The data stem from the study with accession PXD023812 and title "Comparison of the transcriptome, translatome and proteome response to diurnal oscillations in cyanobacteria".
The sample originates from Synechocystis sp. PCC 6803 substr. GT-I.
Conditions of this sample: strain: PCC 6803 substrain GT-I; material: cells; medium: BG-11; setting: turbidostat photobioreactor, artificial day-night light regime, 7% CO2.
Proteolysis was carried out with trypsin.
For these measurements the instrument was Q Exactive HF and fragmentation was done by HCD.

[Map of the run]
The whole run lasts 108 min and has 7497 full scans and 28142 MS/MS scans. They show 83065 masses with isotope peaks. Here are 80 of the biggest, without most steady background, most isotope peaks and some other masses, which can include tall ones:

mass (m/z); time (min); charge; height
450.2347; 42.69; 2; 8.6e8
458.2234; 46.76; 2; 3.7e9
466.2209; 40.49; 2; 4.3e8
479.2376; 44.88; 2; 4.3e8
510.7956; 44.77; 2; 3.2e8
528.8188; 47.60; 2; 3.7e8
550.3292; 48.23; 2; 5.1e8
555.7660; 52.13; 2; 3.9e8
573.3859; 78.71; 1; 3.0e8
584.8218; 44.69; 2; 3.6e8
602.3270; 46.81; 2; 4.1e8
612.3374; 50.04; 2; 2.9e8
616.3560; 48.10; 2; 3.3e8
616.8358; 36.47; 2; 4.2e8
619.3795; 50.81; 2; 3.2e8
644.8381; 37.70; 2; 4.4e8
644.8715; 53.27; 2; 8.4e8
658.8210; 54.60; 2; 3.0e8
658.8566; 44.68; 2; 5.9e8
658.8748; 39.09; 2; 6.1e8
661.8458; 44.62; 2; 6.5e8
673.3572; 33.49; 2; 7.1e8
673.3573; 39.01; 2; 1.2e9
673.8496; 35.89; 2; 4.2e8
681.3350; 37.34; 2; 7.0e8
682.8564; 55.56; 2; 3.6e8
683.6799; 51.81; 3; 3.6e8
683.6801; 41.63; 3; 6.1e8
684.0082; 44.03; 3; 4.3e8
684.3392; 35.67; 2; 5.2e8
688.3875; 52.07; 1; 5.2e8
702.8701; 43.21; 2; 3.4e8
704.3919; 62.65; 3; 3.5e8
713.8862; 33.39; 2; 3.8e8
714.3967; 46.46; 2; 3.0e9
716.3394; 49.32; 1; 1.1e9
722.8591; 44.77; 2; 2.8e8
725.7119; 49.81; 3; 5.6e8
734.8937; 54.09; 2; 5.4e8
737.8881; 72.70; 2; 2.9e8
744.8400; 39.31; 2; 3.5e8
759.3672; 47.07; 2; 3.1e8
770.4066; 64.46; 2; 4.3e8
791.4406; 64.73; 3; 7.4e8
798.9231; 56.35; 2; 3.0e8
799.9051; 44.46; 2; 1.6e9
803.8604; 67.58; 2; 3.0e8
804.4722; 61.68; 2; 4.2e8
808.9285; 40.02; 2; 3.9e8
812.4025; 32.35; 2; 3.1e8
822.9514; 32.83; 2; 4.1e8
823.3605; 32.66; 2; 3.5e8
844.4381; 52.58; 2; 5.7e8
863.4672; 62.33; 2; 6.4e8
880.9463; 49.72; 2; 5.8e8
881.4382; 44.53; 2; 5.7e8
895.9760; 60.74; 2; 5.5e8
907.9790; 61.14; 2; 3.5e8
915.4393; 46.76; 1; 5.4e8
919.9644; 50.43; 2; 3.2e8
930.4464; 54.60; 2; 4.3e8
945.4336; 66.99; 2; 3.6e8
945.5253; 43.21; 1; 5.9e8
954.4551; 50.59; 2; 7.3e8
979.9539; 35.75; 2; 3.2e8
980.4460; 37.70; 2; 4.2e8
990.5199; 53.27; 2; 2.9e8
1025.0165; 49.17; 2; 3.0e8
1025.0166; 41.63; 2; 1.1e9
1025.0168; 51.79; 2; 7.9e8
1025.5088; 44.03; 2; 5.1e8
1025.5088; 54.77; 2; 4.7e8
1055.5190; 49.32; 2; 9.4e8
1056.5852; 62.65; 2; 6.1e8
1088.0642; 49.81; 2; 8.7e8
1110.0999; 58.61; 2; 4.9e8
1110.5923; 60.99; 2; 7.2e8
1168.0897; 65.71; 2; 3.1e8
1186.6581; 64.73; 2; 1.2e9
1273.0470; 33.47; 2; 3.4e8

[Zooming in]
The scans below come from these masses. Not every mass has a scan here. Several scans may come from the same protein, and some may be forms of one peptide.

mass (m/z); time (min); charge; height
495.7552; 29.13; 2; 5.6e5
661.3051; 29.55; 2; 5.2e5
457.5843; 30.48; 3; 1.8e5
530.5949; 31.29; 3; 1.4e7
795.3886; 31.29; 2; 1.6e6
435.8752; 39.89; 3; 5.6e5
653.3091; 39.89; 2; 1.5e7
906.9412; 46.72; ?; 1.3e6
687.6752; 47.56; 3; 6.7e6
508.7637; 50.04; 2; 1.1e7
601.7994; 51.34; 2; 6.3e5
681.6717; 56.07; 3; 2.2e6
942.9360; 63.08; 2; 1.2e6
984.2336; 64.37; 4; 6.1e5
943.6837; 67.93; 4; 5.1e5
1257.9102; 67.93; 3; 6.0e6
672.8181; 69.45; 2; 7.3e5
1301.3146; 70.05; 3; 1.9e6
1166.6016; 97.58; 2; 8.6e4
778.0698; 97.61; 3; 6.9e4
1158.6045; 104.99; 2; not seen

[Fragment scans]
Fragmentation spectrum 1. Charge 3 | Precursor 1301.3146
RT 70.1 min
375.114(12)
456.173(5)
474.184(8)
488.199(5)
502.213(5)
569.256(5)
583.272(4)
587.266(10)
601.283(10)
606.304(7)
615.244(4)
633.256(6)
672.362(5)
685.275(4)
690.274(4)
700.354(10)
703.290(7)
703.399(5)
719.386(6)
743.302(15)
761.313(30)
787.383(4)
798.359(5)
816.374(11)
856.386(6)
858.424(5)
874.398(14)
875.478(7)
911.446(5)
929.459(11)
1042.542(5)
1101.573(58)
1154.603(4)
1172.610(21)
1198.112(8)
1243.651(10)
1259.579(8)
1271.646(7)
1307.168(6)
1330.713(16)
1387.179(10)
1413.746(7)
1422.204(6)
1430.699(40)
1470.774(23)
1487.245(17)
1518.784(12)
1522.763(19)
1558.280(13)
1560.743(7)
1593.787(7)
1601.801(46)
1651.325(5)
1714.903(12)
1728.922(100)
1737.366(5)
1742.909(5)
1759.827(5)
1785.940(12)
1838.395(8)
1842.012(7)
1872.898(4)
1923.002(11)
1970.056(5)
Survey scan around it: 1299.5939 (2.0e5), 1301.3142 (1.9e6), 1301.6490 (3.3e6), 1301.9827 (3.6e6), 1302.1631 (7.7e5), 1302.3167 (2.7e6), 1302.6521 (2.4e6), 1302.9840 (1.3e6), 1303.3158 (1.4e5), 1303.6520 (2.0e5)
Interpreted peaks: 606.30 -> y6, 719.39 -> y7 +I, 875.48 -> y9 +GV, 1101.57 -> y11 +PE, 1172.61 -> y12 +A, 1243.65 -> y13 +A, 1413.75 -> y15 +IG, 1470.77 -> y16 +G, 1601.80 -> y17 +M, 1714.90 -> y18 +L, 1785.94 -> y19 +A, 1923.00 -> y20 +H, 1154.60 -> y24 2+, 1198.11 -> y25 2+ +S, 1271.65 -> y26 2+ +F, 1307.17 -> y27 2+ +A, 1387.18 -> y28 2+ +C[Carbamidomethyl], 1430.70 -> y29 2+ +S, 1487.25 -> y30 2+ +I, 1522.76 -> y31 2+ +A, 1558.28 -> y32 2+ +A, 1651.33 -> y34 2+ +VS, 1737.37 -> y36 2+ +GD, 1838.40 -> y38 2+ +SD, 601.28 -> b6, 700.35 -> b7 +V, 787.38 -> b8 +S, 858.42 -> b9 +A, 929.46 -> b10 +A, 1042.54 -> b11 +I, 1422.20 -> y29-NH3 2+, 583.27 -> b6-H2O, 911.45 -> b10-H2O, 672.36 -> a7, 375.11 -> int SDGD
Rank 1: LISDGDVSAAISC[Carbamidomethyl]AFSGTNIHALMGIGAAPEGVISAAAMR
P(correct): 99%

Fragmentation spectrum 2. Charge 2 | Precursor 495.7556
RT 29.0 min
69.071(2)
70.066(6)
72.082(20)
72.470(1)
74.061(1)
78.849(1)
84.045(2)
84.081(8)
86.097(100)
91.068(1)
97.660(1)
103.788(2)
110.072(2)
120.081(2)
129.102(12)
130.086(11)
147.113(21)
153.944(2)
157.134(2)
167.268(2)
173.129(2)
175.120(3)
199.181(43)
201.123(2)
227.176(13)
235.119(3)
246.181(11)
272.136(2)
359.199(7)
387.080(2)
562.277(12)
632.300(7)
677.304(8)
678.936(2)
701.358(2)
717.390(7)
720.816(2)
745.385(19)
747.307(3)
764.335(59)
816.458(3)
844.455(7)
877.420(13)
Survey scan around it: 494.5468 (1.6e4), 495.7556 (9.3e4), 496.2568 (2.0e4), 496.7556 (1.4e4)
Interpreted peaks: 175.12 -> y1 +R, 562.28 -> y4 +C[Carbamidomethyl]LN, 677.30 -> y5 +D, 764.34 -> y6 +S, 877.42 -> y7 +L, 227.18 -> b2 +IL, 272.14 -> y2-NH3, 747.31 -> y6-NH3, 199.18 -> a2, 173.13 -> int LS-CO, 201.12 -> int LS, 86.10 -> Imm-L/I
Rank 1: ILSDC[Carbamidomethyl]LNR
P(correct): 99%

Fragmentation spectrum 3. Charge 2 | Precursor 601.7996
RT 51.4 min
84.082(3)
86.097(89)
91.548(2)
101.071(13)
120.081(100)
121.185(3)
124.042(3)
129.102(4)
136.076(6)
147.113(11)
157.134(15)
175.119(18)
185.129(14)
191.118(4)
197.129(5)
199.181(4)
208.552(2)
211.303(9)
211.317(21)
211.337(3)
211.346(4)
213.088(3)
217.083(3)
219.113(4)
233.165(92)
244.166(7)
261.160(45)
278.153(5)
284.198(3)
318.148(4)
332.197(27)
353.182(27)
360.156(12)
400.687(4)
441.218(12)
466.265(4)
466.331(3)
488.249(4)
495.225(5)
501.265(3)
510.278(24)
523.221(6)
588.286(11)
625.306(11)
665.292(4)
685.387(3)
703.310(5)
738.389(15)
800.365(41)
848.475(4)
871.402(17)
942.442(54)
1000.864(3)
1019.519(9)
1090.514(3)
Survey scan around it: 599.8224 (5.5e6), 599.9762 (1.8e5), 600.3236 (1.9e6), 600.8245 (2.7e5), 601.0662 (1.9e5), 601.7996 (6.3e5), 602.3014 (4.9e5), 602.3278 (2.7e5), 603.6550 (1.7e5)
Interpreted peaks: 147.11 -> y1 +K, 278.15 -> y2 +M, 441.22 -> y3 +Y, 588.29 -> y4 +F, 703.31 -> y5 +D, 800.37 -> y6 +P, 400.69 -> y6 2+, 871.40 -> y7 +A, 942.44 -> y8 +A, 261.16 -> b2 +LF, 332.20 -> b3 +A, 129.10 -> y1-H2O, 233.17 -> a2, 191.12 -> int FA-CO, 213.09 -> int PD, 219.11 -> int FA, 360.16 -> int PDF, 523.22 -> int PDFY, 84.08 -> Imm-K-NH3, 86.10 -> Imm-L/I, 120.08 -> Imm-F, 136.08 -> Imm-Y
Rank 1: LFAAPDFYMK
P(correct): 99%

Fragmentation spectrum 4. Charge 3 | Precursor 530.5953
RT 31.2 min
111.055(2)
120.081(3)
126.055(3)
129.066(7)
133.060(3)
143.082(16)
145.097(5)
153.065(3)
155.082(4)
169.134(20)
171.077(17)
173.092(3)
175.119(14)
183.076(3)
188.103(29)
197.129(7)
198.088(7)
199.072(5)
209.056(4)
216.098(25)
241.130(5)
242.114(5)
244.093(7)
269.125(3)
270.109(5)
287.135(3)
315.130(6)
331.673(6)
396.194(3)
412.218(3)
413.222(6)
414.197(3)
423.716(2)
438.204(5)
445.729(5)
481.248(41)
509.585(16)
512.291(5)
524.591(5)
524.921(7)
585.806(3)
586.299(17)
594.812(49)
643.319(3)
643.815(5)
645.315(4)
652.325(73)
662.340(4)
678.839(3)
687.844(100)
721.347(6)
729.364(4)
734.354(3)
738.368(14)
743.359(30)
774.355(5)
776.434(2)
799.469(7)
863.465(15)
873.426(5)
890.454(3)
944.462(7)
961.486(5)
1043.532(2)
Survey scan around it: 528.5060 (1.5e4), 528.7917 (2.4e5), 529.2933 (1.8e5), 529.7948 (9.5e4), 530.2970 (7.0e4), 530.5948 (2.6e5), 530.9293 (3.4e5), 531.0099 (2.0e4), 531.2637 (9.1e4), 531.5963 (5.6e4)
Interpreted peaks: 175.12 -> y1 +R, 662.34 -> y5, 331.67 -> y5 2+, 396.19 -> y6 2+ +E, 890.45 -> y7 +V, 445.73 -> y7 2+, 961.49 -> y8 +A, 481.25 -> y8 2+, 594.81 -> y10 2+ +QV, 652.33 -> y11 2+ +D, 687.84 -> y12 2+ +A, 738.37 -> y13 2+ +T, 216.10 -> b2 +NT, 287.14 -> b3 +A, 643.82 -> b12 2+, 645.32 -> y5-NH3, 774.36 -> y6-NH3, 873.43 -> y7-NH3, 944.46 -> y8-NH3, 1043.53 -> y9-NH3, 585.81 -> y10-H2O 2+, 586.30 -> y10-NH3 2+, 643.32 -> y11-H2O 2+, 678.84 -> y12-H2O 2+, 729.36 -> y13-H2O 2+, 198.09 -> b2-H2O, 199.07 -> b2-NH3, 269.13 -> b3-H2O, 270.11 -> b3-NH3, 188.10 -> a2, 524.59 -> precursor-H2O 3+, 524.92 -> precursor-NH3 3+, 145.10 -> int TA-CO, 155.08 -> int TA-H2O, 173.09 -> int TA, 244.09 -> int DQ, 315.13 -> int ADQ, 414.20 -> int ADQV
Rank 1: NTADQVAVEAMRER
P(correct): 99%

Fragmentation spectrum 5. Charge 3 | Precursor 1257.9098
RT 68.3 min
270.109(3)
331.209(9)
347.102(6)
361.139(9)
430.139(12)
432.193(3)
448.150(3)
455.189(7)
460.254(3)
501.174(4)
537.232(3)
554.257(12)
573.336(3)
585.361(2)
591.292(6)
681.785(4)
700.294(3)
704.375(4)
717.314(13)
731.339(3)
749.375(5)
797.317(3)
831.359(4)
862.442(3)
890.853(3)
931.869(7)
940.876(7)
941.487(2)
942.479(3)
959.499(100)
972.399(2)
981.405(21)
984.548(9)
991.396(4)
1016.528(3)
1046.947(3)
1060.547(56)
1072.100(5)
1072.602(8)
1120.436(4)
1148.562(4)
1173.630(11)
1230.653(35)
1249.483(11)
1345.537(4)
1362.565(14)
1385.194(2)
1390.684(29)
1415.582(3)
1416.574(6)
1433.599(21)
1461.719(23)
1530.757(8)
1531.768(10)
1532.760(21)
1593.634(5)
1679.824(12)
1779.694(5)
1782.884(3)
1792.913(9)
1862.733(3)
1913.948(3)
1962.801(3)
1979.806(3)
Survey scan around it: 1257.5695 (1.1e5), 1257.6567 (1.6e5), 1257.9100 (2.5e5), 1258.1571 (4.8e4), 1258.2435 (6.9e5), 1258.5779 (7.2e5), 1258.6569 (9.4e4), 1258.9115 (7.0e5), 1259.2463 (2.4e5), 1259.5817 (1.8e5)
Interpreted peaks: 331.21 -> y3 +GVR, 460.25 -> y4 +E, 591.29 -> y5 +M, 704.38 -> y6 +L, 862.44 -> y8 +GT, 959.50 -> y9 +P, 1060.55 -> y10 +T, 1173.63 -> y11 +I, 1230.65 -> y12 +G, 1390.68 -> y13 +C[Carbamidomethyl], 1461.72 -> y14 +A, 1532.76 -> y15 +A, 1679.82 -> y16 +F, 1792.91 -> y17 +L, 455.19 -> b4, 554.26 -> b5 +V, 717.31 -> b6 +Y, 831.36 -> b7 +N, 991.40 -> b8 +C[Carbamidomethyl], 1120.44 -> b9 +E, 1249.48 -> b10 +E, 1362.57 -> b11 +L, 1433.60 -> b12 +A, 1593.63 -> b13 +C[Carbamidomethyl], 1779.69 -> b15 +GE, 1979.81 -> b17 +TV, 941.49 -> y9-H2O, 942.48 -> y9-NH3, 537.23 -> b5-NH3, 700.29 -> b6-NH3, 1345.54 -> b11-NH3, 1415.58 -> b12-H2O, 1416.57 -> b12-NH3, 1862.73 -> b16-H2O, 1962.80 -> b17-NH3, 347.10 -> int C[Carbamidomethyl]GE, 432.19 -> int C[Carbamidomethyl]GIT, 448.15 -> int C[Carbamidomethyl]GET
Rank 1: NPDQVYNC[Carbamidomethyl]EELAC[Carbamidomethyl]GETVLFAAC[Carbamidomethyl]GITPGTLMEGVR
P(correct): 99%

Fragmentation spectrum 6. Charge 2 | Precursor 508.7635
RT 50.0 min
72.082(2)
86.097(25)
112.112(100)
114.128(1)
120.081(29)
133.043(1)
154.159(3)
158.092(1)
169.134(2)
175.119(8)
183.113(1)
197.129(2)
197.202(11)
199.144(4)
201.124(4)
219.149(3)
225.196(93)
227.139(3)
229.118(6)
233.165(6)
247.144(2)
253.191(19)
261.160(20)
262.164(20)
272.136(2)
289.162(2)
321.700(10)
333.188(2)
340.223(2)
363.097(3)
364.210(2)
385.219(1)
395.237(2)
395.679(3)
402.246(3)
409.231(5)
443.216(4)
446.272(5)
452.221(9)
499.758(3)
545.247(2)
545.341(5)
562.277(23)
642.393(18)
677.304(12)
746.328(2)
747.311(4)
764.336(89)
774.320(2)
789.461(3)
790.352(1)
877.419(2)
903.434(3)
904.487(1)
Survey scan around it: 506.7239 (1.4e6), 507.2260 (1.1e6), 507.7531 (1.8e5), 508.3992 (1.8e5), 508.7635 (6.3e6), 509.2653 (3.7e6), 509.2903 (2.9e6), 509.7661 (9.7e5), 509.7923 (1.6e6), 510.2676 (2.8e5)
Relative to scan 2, the neutral mass is about 26.02 Da heavier. The peaks in common include scan 2's y1, y4, y5, y6 and y7. Moved by the same mass: scan 2's b2 to 253.19.
Interpreted peaks: 175.12 -> y1 +R, 289.16 -> y2 +N, 402.25 -> y3 +L, 562.28 -> y4 +C[Carbamidomethyl], 677.30 -> y5 +D, 764.34 -> y6 +S, 877.42 -> y7 +L, 253.19 -> b2 +[Delta:H(2)C(2)]-IL, 340.22 -> b3 +S, 158.09 -> y1-NH3, 272.14 -> y2-NH3, 385.22 -> y3-NH3, 545.25 -> y4-NH3, 746.33 -> y6-H2O, 747.31 -> y6-NH3, 112.11 -> a1, 225.20 -> a2, 499.76 -> precursor-H2O 2+, 183.11 -> int LS-H2O, 201.12 -> int LS, 363.10 -> int SDC[Carbamidomethyl], 86.10 -> Imm-L/I, 133.04 -> Imm-C(cam)
Rank 1: [Delta:H(2)C(2)]-ILSDC[Carbamidomethyl]LNR
P(correct): 70%

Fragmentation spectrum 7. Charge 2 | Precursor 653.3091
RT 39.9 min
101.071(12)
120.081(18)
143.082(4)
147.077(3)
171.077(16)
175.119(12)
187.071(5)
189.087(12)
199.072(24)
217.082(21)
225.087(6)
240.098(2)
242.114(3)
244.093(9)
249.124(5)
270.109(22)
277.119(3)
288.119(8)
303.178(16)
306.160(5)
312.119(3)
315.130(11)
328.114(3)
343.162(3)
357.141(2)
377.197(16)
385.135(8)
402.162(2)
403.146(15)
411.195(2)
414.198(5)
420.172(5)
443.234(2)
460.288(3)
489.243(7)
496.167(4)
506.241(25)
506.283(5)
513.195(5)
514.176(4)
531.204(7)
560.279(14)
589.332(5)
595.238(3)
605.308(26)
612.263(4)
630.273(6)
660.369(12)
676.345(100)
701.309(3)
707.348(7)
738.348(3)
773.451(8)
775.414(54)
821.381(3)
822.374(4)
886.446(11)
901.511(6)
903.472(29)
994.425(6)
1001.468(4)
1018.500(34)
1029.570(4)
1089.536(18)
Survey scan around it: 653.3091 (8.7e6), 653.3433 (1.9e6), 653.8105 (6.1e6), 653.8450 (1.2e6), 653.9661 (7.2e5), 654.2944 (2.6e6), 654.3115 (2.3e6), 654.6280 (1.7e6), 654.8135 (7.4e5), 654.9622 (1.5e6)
Interpreted peaks: 175.12 -> y1 +R, 306.16 -> y2 +M, 377.20 -> y3 +A, 506.24 -> y4 +E, 605.31 -> y5 +V, 676.35 -> y6 +A, 775.41 -> y7 +V, 903.47 -> y8 +Q, 1018.50 -> y9 +D, 1089.54 -> y10 +A, 217.08 -> b2 +N[Deamidated]T, 288.12 -> b3 +A, 403.15 -> b4 +D, 531.20 -> b5 +Q, 630.27 -> b6 +V, 701.31 -> b7 +A, 886.45 -> y8-NH3, 443.23 -> y8-H2O 2+, 1001.47 -> y9-NH3, 199.07 -> b2-H2O, 270.11 -> b3-H2O, 385.14 -> b4-H2O, 513.20 -> b5-H2O, 514.18 -> b5-NH3, 612.26 -> b6-H2O, 189.09 -> a2, 187.07 -> int AD, 244.09 -> int DQ, 315.13 -> int ADQ, 343.16 -> int DQV, 414.20 -> int ADQV, 101.07 -> Imm-Q
Rank 1: N[Deamidated]TADQVAVEAMR
P(correct): 99%

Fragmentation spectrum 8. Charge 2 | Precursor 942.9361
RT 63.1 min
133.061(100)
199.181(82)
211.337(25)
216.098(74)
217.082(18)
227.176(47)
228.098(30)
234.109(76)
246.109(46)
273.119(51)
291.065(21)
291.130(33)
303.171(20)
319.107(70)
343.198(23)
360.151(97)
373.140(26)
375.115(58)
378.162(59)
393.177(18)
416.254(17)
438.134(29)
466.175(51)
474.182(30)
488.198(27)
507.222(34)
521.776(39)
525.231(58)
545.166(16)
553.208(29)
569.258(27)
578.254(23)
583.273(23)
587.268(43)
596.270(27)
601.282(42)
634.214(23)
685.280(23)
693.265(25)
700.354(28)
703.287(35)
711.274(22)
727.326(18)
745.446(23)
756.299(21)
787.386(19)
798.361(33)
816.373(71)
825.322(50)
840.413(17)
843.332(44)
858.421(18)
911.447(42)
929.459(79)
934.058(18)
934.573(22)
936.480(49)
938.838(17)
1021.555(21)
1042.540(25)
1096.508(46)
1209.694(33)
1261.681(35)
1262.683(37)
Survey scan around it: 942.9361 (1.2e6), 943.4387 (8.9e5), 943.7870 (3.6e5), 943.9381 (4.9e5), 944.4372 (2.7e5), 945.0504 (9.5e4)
Relative to scan 1, this peptide measures about 2017.06 Da lighter. Recurring here: that scan's b6, b7, b8, b9, b10 and b11.
Interpreted peaks: 133.06 -> y1 +N, 234.11 -> y2 +T, 291.13 -> y3 +G, 378.16 -> y4 +S, 525.23 -> y5 +F, 596.27 -> y6 +A, 756.30 -> y7 +C[Carbamidomethyl], 843.33 -> y8 +S, 227.18 -> b2 +LI, 601.28 -> b6, 700.35 -> b7 +V, 787.39 -> b8 +S, 858.42 -> b9 +A, 929.46 -> b10 +A, 1042.54 -> b11 +I, 216.10 -> y2-H2O, 217.08 -> y2-NH3, 273.12 -> y3-H2O, 360.15 -> y4-H2O, 507.22 -> y5-H2O, 578.25 -> y6-H2O, 825.32 -> y8-H2O, 583.27 -> b6-H2O, 840.41 -> b9-H2O, 911.45 -> b10-H2O, 199.18 -> a2, 228.10 -> int SGT-H2O, 246.11 -> int SGT, 319.11 -> int SC[Carbamidomethyl]A, 343.20 -> int SAAI, 375.12 -> int SDGD, 393.18 -> int FSGT, 466.18 -> int SC[Carbamidomethyl]AF
Rank 1: LISDGDVSAAISC[Carbamidomethyl]AFSGTN
P(correct): 99%

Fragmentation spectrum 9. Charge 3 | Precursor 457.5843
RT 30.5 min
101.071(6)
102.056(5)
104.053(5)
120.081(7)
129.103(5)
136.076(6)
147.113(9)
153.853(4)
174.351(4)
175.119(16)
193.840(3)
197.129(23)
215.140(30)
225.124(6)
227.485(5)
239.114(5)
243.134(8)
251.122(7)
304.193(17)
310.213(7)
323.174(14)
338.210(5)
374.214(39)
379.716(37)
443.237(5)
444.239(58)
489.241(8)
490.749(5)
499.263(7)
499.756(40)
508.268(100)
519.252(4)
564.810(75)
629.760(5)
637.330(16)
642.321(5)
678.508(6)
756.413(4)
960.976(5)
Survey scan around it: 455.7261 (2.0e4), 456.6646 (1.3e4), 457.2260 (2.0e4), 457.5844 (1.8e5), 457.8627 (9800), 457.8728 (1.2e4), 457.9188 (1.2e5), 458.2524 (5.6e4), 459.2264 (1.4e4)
Interpreted peaks: 175.12 -> y1 +R, 374.21 -> y4 +AGA, 489.24 -> y5 +N[Deamidated], 323.17 -> y6 2+ +R, 379.72 -> y7 2+ +I, 444.24 -> y8 2+ +E, 508.27 -> y9 2+ +Q, 564.81 -> y10 2+ +I, 243.13 -> b2 +EL, 499.26 -> b8 2+, 499.76 -> y9-NH3 2+, 225.12 -> b2-H2O, 338.21 -> b3-H2O, 102.06 -> a1, 215.14 -> a2, 101.07 -> Imm-Q
Rank 1: ELIQEIRN[Deamidated]AGAR
P(correct): 98%

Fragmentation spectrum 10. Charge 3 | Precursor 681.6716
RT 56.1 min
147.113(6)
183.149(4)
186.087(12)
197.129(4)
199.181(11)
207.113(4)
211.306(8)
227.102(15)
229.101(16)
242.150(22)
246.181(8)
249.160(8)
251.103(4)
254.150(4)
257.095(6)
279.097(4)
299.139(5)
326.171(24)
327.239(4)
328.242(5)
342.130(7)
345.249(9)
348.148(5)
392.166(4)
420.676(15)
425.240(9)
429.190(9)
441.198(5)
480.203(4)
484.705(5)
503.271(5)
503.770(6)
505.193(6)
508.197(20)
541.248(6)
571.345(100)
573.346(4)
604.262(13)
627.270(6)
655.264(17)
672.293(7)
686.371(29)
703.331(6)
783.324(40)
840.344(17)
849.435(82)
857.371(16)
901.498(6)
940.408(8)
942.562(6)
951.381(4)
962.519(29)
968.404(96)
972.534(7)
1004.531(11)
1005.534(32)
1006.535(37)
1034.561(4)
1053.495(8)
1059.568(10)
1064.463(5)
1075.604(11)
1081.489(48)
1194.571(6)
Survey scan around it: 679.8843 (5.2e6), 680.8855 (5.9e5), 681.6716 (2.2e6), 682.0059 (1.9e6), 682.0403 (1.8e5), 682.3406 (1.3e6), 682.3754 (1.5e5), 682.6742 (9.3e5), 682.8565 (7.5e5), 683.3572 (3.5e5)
Interpreted peaks: 147.11 -> y1 +K, 246.18 -> y2 +V, 345.25 -> y3 +V, 571.35 -> y5 +PE, 686.37 -> y6 +D, 849.44 -> y7 +Y, 962.52 -> y8 +I, 1075.60 -> y9 +L, 257.10 -> b2 +C[Pyro-carbamidomethyl]L, 508.20 -> b5 +GGH, 655.26 -> b6 +F, 783.32 -> b7 +Q, 392.17 -> b7 2+, 840.34 -> b8 +G, 420.68 -> b8 2+, 968.40 -> b9 +Q, 484.71 -> b9 2+, 1081.49 -> b10 +L, 541.25 -> b10 2+, 1194.57 -> b11 +I, 327.24 -> y3-H2O, 951.38 -> b9-NH3, 1064.46 -> b10-NH3, 229.10 -> a2, 480.20 -> a5, 627.27 -> a6, 940.41 -> a9, 1053.50 -> a10, 186.09 -> int QG, 227.10 -> int PE, 242.15 -> int QL, 251.10 -> int YD-CO, 279.10 -> int YD, 326.17 -> int PEV, 342.13 -> int DPE, 425.24 -> int PEVV, 441.20 -> int DPEV, 505.19 -> int YDPE
Rank 1: C[Pyro-carbamidomethyl]LGGHFQGQLIYDPEVVK
P(correct): 75%

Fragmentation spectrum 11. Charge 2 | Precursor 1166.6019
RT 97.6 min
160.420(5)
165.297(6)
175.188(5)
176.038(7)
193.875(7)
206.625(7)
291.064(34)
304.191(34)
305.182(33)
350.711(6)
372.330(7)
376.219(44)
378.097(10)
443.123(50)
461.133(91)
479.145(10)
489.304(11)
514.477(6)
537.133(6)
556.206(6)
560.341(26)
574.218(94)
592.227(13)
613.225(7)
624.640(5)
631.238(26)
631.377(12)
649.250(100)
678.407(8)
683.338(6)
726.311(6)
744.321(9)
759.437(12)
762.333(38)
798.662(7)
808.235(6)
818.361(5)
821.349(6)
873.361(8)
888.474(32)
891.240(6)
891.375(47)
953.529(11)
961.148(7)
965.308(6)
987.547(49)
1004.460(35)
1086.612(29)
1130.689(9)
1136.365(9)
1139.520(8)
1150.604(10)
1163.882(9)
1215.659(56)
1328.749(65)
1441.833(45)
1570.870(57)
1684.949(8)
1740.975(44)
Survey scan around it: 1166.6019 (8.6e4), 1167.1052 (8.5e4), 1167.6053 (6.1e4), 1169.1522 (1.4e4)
Interpreted peaks: 305.18 -> y3 +SAK, 376.22 -> y4 +A, 489.30 -> y5 +I, 560.34 -> y6 +A, 631.38 -> y7 +A, 759.44 -> y8 +Q, 888.47 -> y9 +E, 987.55 -> y10 +V, 1086.61 -> y11 +V, 1215.66 -> y12 +E, 1328.75 -> y13 +I, 1441.83 -> y14 +I, 1570.87 -> y15 +E, 1740.98 -> y17 +GL, 176.04 -> b1 +[Formyl]-M[Oxidation], 291.06 -> b2 +D, 378.10 -> b3 +S, 479.15 -> b4 +T, 592.23 -> b5 +L, 649.25 -> b6 +G, 762.33 -> b7 +L, 891.38 -> b8 +E, 1004.46 -> b9 +I, 461.13 -> b4-H2O, 574.22 -> b5-H2O, 631.24 -> b6-H2O, 744.32 -> b7-H2O, 873.36 -> b8-H2O
Rank 1: [Formyl]-M[Oxidation]DSTLGLEIIEVVEQAAIASAK
P(correct): 85%

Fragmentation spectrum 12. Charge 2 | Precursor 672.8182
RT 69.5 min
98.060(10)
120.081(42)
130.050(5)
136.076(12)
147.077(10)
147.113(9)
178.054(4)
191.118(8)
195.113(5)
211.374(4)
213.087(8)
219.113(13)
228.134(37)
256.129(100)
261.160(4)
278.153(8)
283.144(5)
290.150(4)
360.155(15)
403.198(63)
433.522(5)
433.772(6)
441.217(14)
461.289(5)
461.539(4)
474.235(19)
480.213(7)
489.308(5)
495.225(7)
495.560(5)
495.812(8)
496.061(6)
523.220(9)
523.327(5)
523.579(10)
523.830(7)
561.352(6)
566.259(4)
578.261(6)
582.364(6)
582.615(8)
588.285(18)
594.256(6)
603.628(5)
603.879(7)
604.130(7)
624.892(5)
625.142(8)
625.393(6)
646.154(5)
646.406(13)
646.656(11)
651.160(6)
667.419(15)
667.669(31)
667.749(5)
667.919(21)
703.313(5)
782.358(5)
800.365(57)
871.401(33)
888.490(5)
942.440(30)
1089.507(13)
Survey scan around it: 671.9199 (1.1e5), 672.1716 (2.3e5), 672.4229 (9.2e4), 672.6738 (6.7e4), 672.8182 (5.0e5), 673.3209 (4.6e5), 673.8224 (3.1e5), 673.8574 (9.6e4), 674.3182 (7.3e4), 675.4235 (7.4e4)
Against scan 3, the neutral mass is about 142.04 Da heavier. Shared peaks include scan 3's y1, y2, y3, y4, y5, y6, y7 and y8. Shifted by that mass: scan 3's b2 to 403.20 (b4 here), b3 to 474.24 (b5 here).
Interpreted peaks: 147.11 -> y1 +K, 278.15 -> y2 +M, 441.22 -> y3 +Y, 588.29 -> y4 +F, 703.31 -> y5 +D, 800.37 -> y6 +P, 871.40 -> y7 +A, 942.44 -> y8 +A, 1089.51 -> y9 +F, 256.13 -> b3 +[Formyl]-GGL, 403.20 -> b4 +F, 474.24 -> b5 +A, 782.36 -> y6-H2O, 228.13 -> a3, 191.12 -> int FA-CO, 213.09 -> int PD, 219.11 -> int FA, 261.16 -> int LF, 290.15 -> int FAA, 360.16 -> int PDF, 523.22 -> int PDFY, 120.08 -> Imm-F, 136.08 -> Imm-Y
Rank 1: [Formyl]-GGLFAAPDFYMK
P(correct): 90%

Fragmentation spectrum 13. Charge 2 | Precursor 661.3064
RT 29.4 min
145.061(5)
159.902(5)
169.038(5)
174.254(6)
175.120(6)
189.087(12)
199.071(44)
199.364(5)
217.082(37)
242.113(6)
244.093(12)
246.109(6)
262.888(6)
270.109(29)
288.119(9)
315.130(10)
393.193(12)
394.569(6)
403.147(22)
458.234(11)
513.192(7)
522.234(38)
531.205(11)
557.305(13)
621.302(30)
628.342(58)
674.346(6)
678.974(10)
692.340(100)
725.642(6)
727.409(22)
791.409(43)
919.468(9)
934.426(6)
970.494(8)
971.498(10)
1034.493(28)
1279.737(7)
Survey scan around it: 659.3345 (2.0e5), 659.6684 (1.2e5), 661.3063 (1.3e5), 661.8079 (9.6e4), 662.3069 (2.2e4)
Against scan 7, the neutral mass is about 15.99 Da heavier. Recurring here: that scan's b2, b3, b4, b5 and y1. Shifted by that mass: scan 7's y3 to 393.19, y4 to 522.23, y5 to 621.30, y6 to 692.34, y7 to 791.41.
Interpreted peaks: 175.12 -> y1 +R, 393.19 -> y3 +AM[Oxidation], 522.23 -> y4 +E, 621.30 -> y5 +V, 692.34 -> y6 +A, 791.41 -> y7 +V, 919.47 -> y8 +Q, 1034.49 -> y9 +D, 217.08 -> b2 +N[Deamidated]T, 288.12 -> b3 +A, 403.15 -> b4 +D, 531.21 -> b5 +Q, 458.23 -> y4-CH4SO, 557.31 -> y5-CH4SO, 628.34 -> y6-CH4SO, 727.41 -> y7-CH4SO, 970.49 -> y9-CH4SO, 199.07 -> b2-H2O, 270.11 -> b3-H2O, 513.19 -> b5-H2O, 189.09 -> a2, 244.09 -> int DQ, 315.13 -> int ADQ, 971.50 -> y9-CH4SO iso1
Rank 1: N[Deamidated]TADQVAVEAM[Oxidation]R
P(correct): 99%

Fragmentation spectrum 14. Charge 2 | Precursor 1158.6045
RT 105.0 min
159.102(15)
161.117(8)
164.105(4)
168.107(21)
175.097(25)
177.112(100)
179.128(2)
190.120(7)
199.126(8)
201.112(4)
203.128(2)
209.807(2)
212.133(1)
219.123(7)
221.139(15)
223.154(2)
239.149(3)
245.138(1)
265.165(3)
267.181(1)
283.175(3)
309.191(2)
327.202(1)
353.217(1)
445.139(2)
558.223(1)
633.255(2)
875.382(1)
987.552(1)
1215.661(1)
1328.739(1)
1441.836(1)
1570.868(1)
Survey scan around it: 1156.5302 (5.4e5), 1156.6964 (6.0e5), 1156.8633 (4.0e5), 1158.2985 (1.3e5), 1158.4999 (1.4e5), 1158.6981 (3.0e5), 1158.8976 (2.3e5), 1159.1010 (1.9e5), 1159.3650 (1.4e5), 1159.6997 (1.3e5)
Interpreted peaks: 987.55 -> y10, 1215.66 -> y12 +EV, 1328.74 -> y13 +I, 1441.84 -> y14 +I, 1570.87 -> y15 +E, 633.26 -> b6, 875.38 -> b8 +LE, 445.14 -> b4-H2O, 558.22 -> b5-H2O
Rank 1: [Formyl]-MDSTLGLEIIEVVEQAAIASAK
P(correct): 15%
Other possibilities: MDS[Formyl]TLGLEIIEVVEQAAIASAK - 15%; MDST[Formyl]LGLEIIEVVEQAAIASAK - 10%
Too few site-determining ions to place the modification firmly.

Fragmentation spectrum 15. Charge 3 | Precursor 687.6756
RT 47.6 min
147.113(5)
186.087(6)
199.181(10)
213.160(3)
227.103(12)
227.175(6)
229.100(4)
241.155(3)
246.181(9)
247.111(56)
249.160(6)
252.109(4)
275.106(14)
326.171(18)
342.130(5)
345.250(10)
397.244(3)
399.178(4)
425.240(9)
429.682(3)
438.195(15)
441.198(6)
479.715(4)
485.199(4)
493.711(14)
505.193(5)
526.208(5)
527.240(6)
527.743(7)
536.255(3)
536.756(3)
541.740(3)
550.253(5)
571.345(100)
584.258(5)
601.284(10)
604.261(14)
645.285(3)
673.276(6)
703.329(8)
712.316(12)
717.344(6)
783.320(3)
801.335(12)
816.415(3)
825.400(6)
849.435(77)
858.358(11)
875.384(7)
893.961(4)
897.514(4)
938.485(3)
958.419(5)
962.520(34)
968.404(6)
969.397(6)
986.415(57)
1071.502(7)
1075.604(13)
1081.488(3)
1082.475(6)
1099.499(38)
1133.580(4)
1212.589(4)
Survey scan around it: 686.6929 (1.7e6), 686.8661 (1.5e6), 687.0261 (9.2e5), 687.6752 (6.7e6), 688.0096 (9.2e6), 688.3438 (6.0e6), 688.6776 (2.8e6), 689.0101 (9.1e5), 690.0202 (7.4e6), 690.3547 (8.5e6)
Interpreted peaks: -
Rank 1: no peptide assigned

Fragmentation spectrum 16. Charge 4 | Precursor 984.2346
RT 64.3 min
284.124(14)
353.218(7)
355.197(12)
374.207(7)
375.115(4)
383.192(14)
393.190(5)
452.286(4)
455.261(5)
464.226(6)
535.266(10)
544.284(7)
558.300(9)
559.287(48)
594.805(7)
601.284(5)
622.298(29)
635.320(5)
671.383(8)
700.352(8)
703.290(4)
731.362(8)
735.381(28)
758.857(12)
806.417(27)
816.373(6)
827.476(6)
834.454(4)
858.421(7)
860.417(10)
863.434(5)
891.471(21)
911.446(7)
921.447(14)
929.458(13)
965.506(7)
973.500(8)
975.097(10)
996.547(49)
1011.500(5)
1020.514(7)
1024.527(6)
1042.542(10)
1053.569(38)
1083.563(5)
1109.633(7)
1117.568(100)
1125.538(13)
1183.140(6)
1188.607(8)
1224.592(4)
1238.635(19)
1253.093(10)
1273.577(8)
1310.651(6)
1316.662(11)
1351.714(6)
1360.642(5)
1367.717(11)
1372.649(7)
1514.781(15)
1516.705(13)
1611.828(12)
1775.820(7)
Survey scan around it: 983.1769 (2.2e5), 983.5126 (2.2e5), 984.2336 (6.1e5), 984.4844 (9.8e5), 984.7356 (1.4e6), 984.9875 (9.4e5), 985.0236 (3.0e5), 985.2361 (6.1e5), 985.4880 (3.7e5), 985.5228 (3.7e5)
Compared with scan 1, this peptide measures about 31.99 Da heavier. Recurring here: that scan's b6, b7, b9, b10 and b11.
Interpreted peaks: 393.19 -> y3 +AM[Oxidation]R, 464.23 -> y4 +A, 535.27 -> y5 +A, 622.30 -> y6 +S, 735.38 -> y7 +I, 834.45 -> y8 +V, 891.47 -> y9 +G, 1020.51 -> y10 +E, 1117.57 -> y11 +P, 559.29 -> y11 2+, 1188.61 -> y12 +A, 594.81 -> y12 2+, 1316.66 -> y14 +GA, 601.28 -> b6, 700.35 -> b7 +V, 858.42 -> b9 +SA, 929.46 -> b10 +A, 1042.54 -> b11 +I, 1360.64 -> b14 +SC[Carbamidomethyl]A, 1253.09 -> b25 2+, 558.30 -> y6-CH4SO, 671.38 -> y7-CH4SO, 827.48 -> y9-CH4SO, 1053.57 -> y11-CH4SO, 911.45 -> b10-H2O, 1024.53 -> b11-H2O, 284.12 -> int PEG, 375.12 -> int SDGD, 383.19 -> int PEGV
Rank 1: LISDGDVSAAISC[Carbamidomethyl]AFSGTNIHALM[Oxidation]GIGAAPEGVISAAAM[Oxidation]R
P(correct): 90%

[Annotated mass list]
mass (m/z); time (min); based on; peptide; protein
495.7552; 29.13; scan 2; ILSDC[Carbamidomethyl]LNR; slr2094
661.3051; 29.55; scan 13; N[Deamidated]TADQVAVEAM[Oxidation]R; slr2094
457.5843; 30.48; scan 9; ELIQEIRN[Deamidated]AGAR; slr2094
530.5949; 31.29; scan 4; NTADQVAVEAMRER; slr2094
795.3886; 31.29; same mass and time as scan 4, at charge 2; NTADQVAVEAMRER; slr2094
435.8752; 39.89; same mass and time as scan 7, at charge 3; N[Deamidated]TADQVAVEAMR; slr2094
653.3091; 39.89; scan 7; N[Deamidated]TADQVAVEAMR; slr2094
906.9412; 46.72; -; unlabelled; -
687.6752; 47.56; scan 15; unlabelled; -
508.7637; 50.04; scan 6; [Delta:H(2)C(2)]-ILSDC[Carbamidomethyl]LNR (uncertain); slr2094, if the peptide is right
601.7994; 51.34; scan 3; LFAAPDFYMK; slr2094
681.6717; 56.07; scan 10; C[Pyro-carbamidomethyl]LGGHFQGQLIYDPEVVK (uncertain); slr2094, if the peptide is right
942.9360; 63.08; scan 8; LISDGDVSAAISC[Carbamidomethyl]AFSGTN; slr2094
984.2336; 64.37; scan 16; LISDGDVSAAISC[Carbamidomethyl]AFSGTNIHALM[Oxidation]GIGAAPEGVISAAAM[Oxidation]R; slr2094
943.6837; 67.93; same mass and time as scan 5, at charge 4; NPDQVYNC[Carbamidomethyl]EELAC[Carbamidomethyl]GETVLFAAC[Carbamidomethyl]GITPGTLMEGVR; slr2094
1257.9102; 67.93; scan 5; NPDQVYNC[Carbamidomethyl]EELAC[Carbamidomethyl]GETVLFAAC[Carbamidomethyl]GITPGTLMEGVR; slr2094
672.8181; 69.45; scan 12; [Formyl]-GGLFAAPDFYMK; slr2094
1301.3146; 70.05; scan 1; LISDGDVSAAISC[Carbamidomethyl]AFSGTNIHALMGIGAAPEGVISAAAMR; slr2094
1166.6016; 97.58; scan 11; [Formyl]-M[Oxidation]DSTLGLEIIEVVEQAAIASAK; slr2094
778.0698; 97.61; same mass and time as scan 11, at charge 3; [Formyl]-M[Oxidation]DSTLGLEIIEVVEQAAIASAK; slr2094
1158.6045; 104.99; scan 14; [Formyl]-MDSTLGLEIIEVVEQAAIASAK (only a guess); slr2094, if the peptide is right

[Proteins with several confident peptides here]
- Scans 1, 2, 3, 4, 5, 7, 8, 9, 11, 12, 13 and 16: 10 peptides of D-fructose 1,6-bisphosphatase class 2/sedoheptulose 1,7-bisphosphatase (slr2094, P73922). These scans cover residues 1-22, 30-43, 122-133, 157-164, 181-192, 195-234 and 274-307 of its 345 residues. Scans 6, 10 and 14 may belong here too.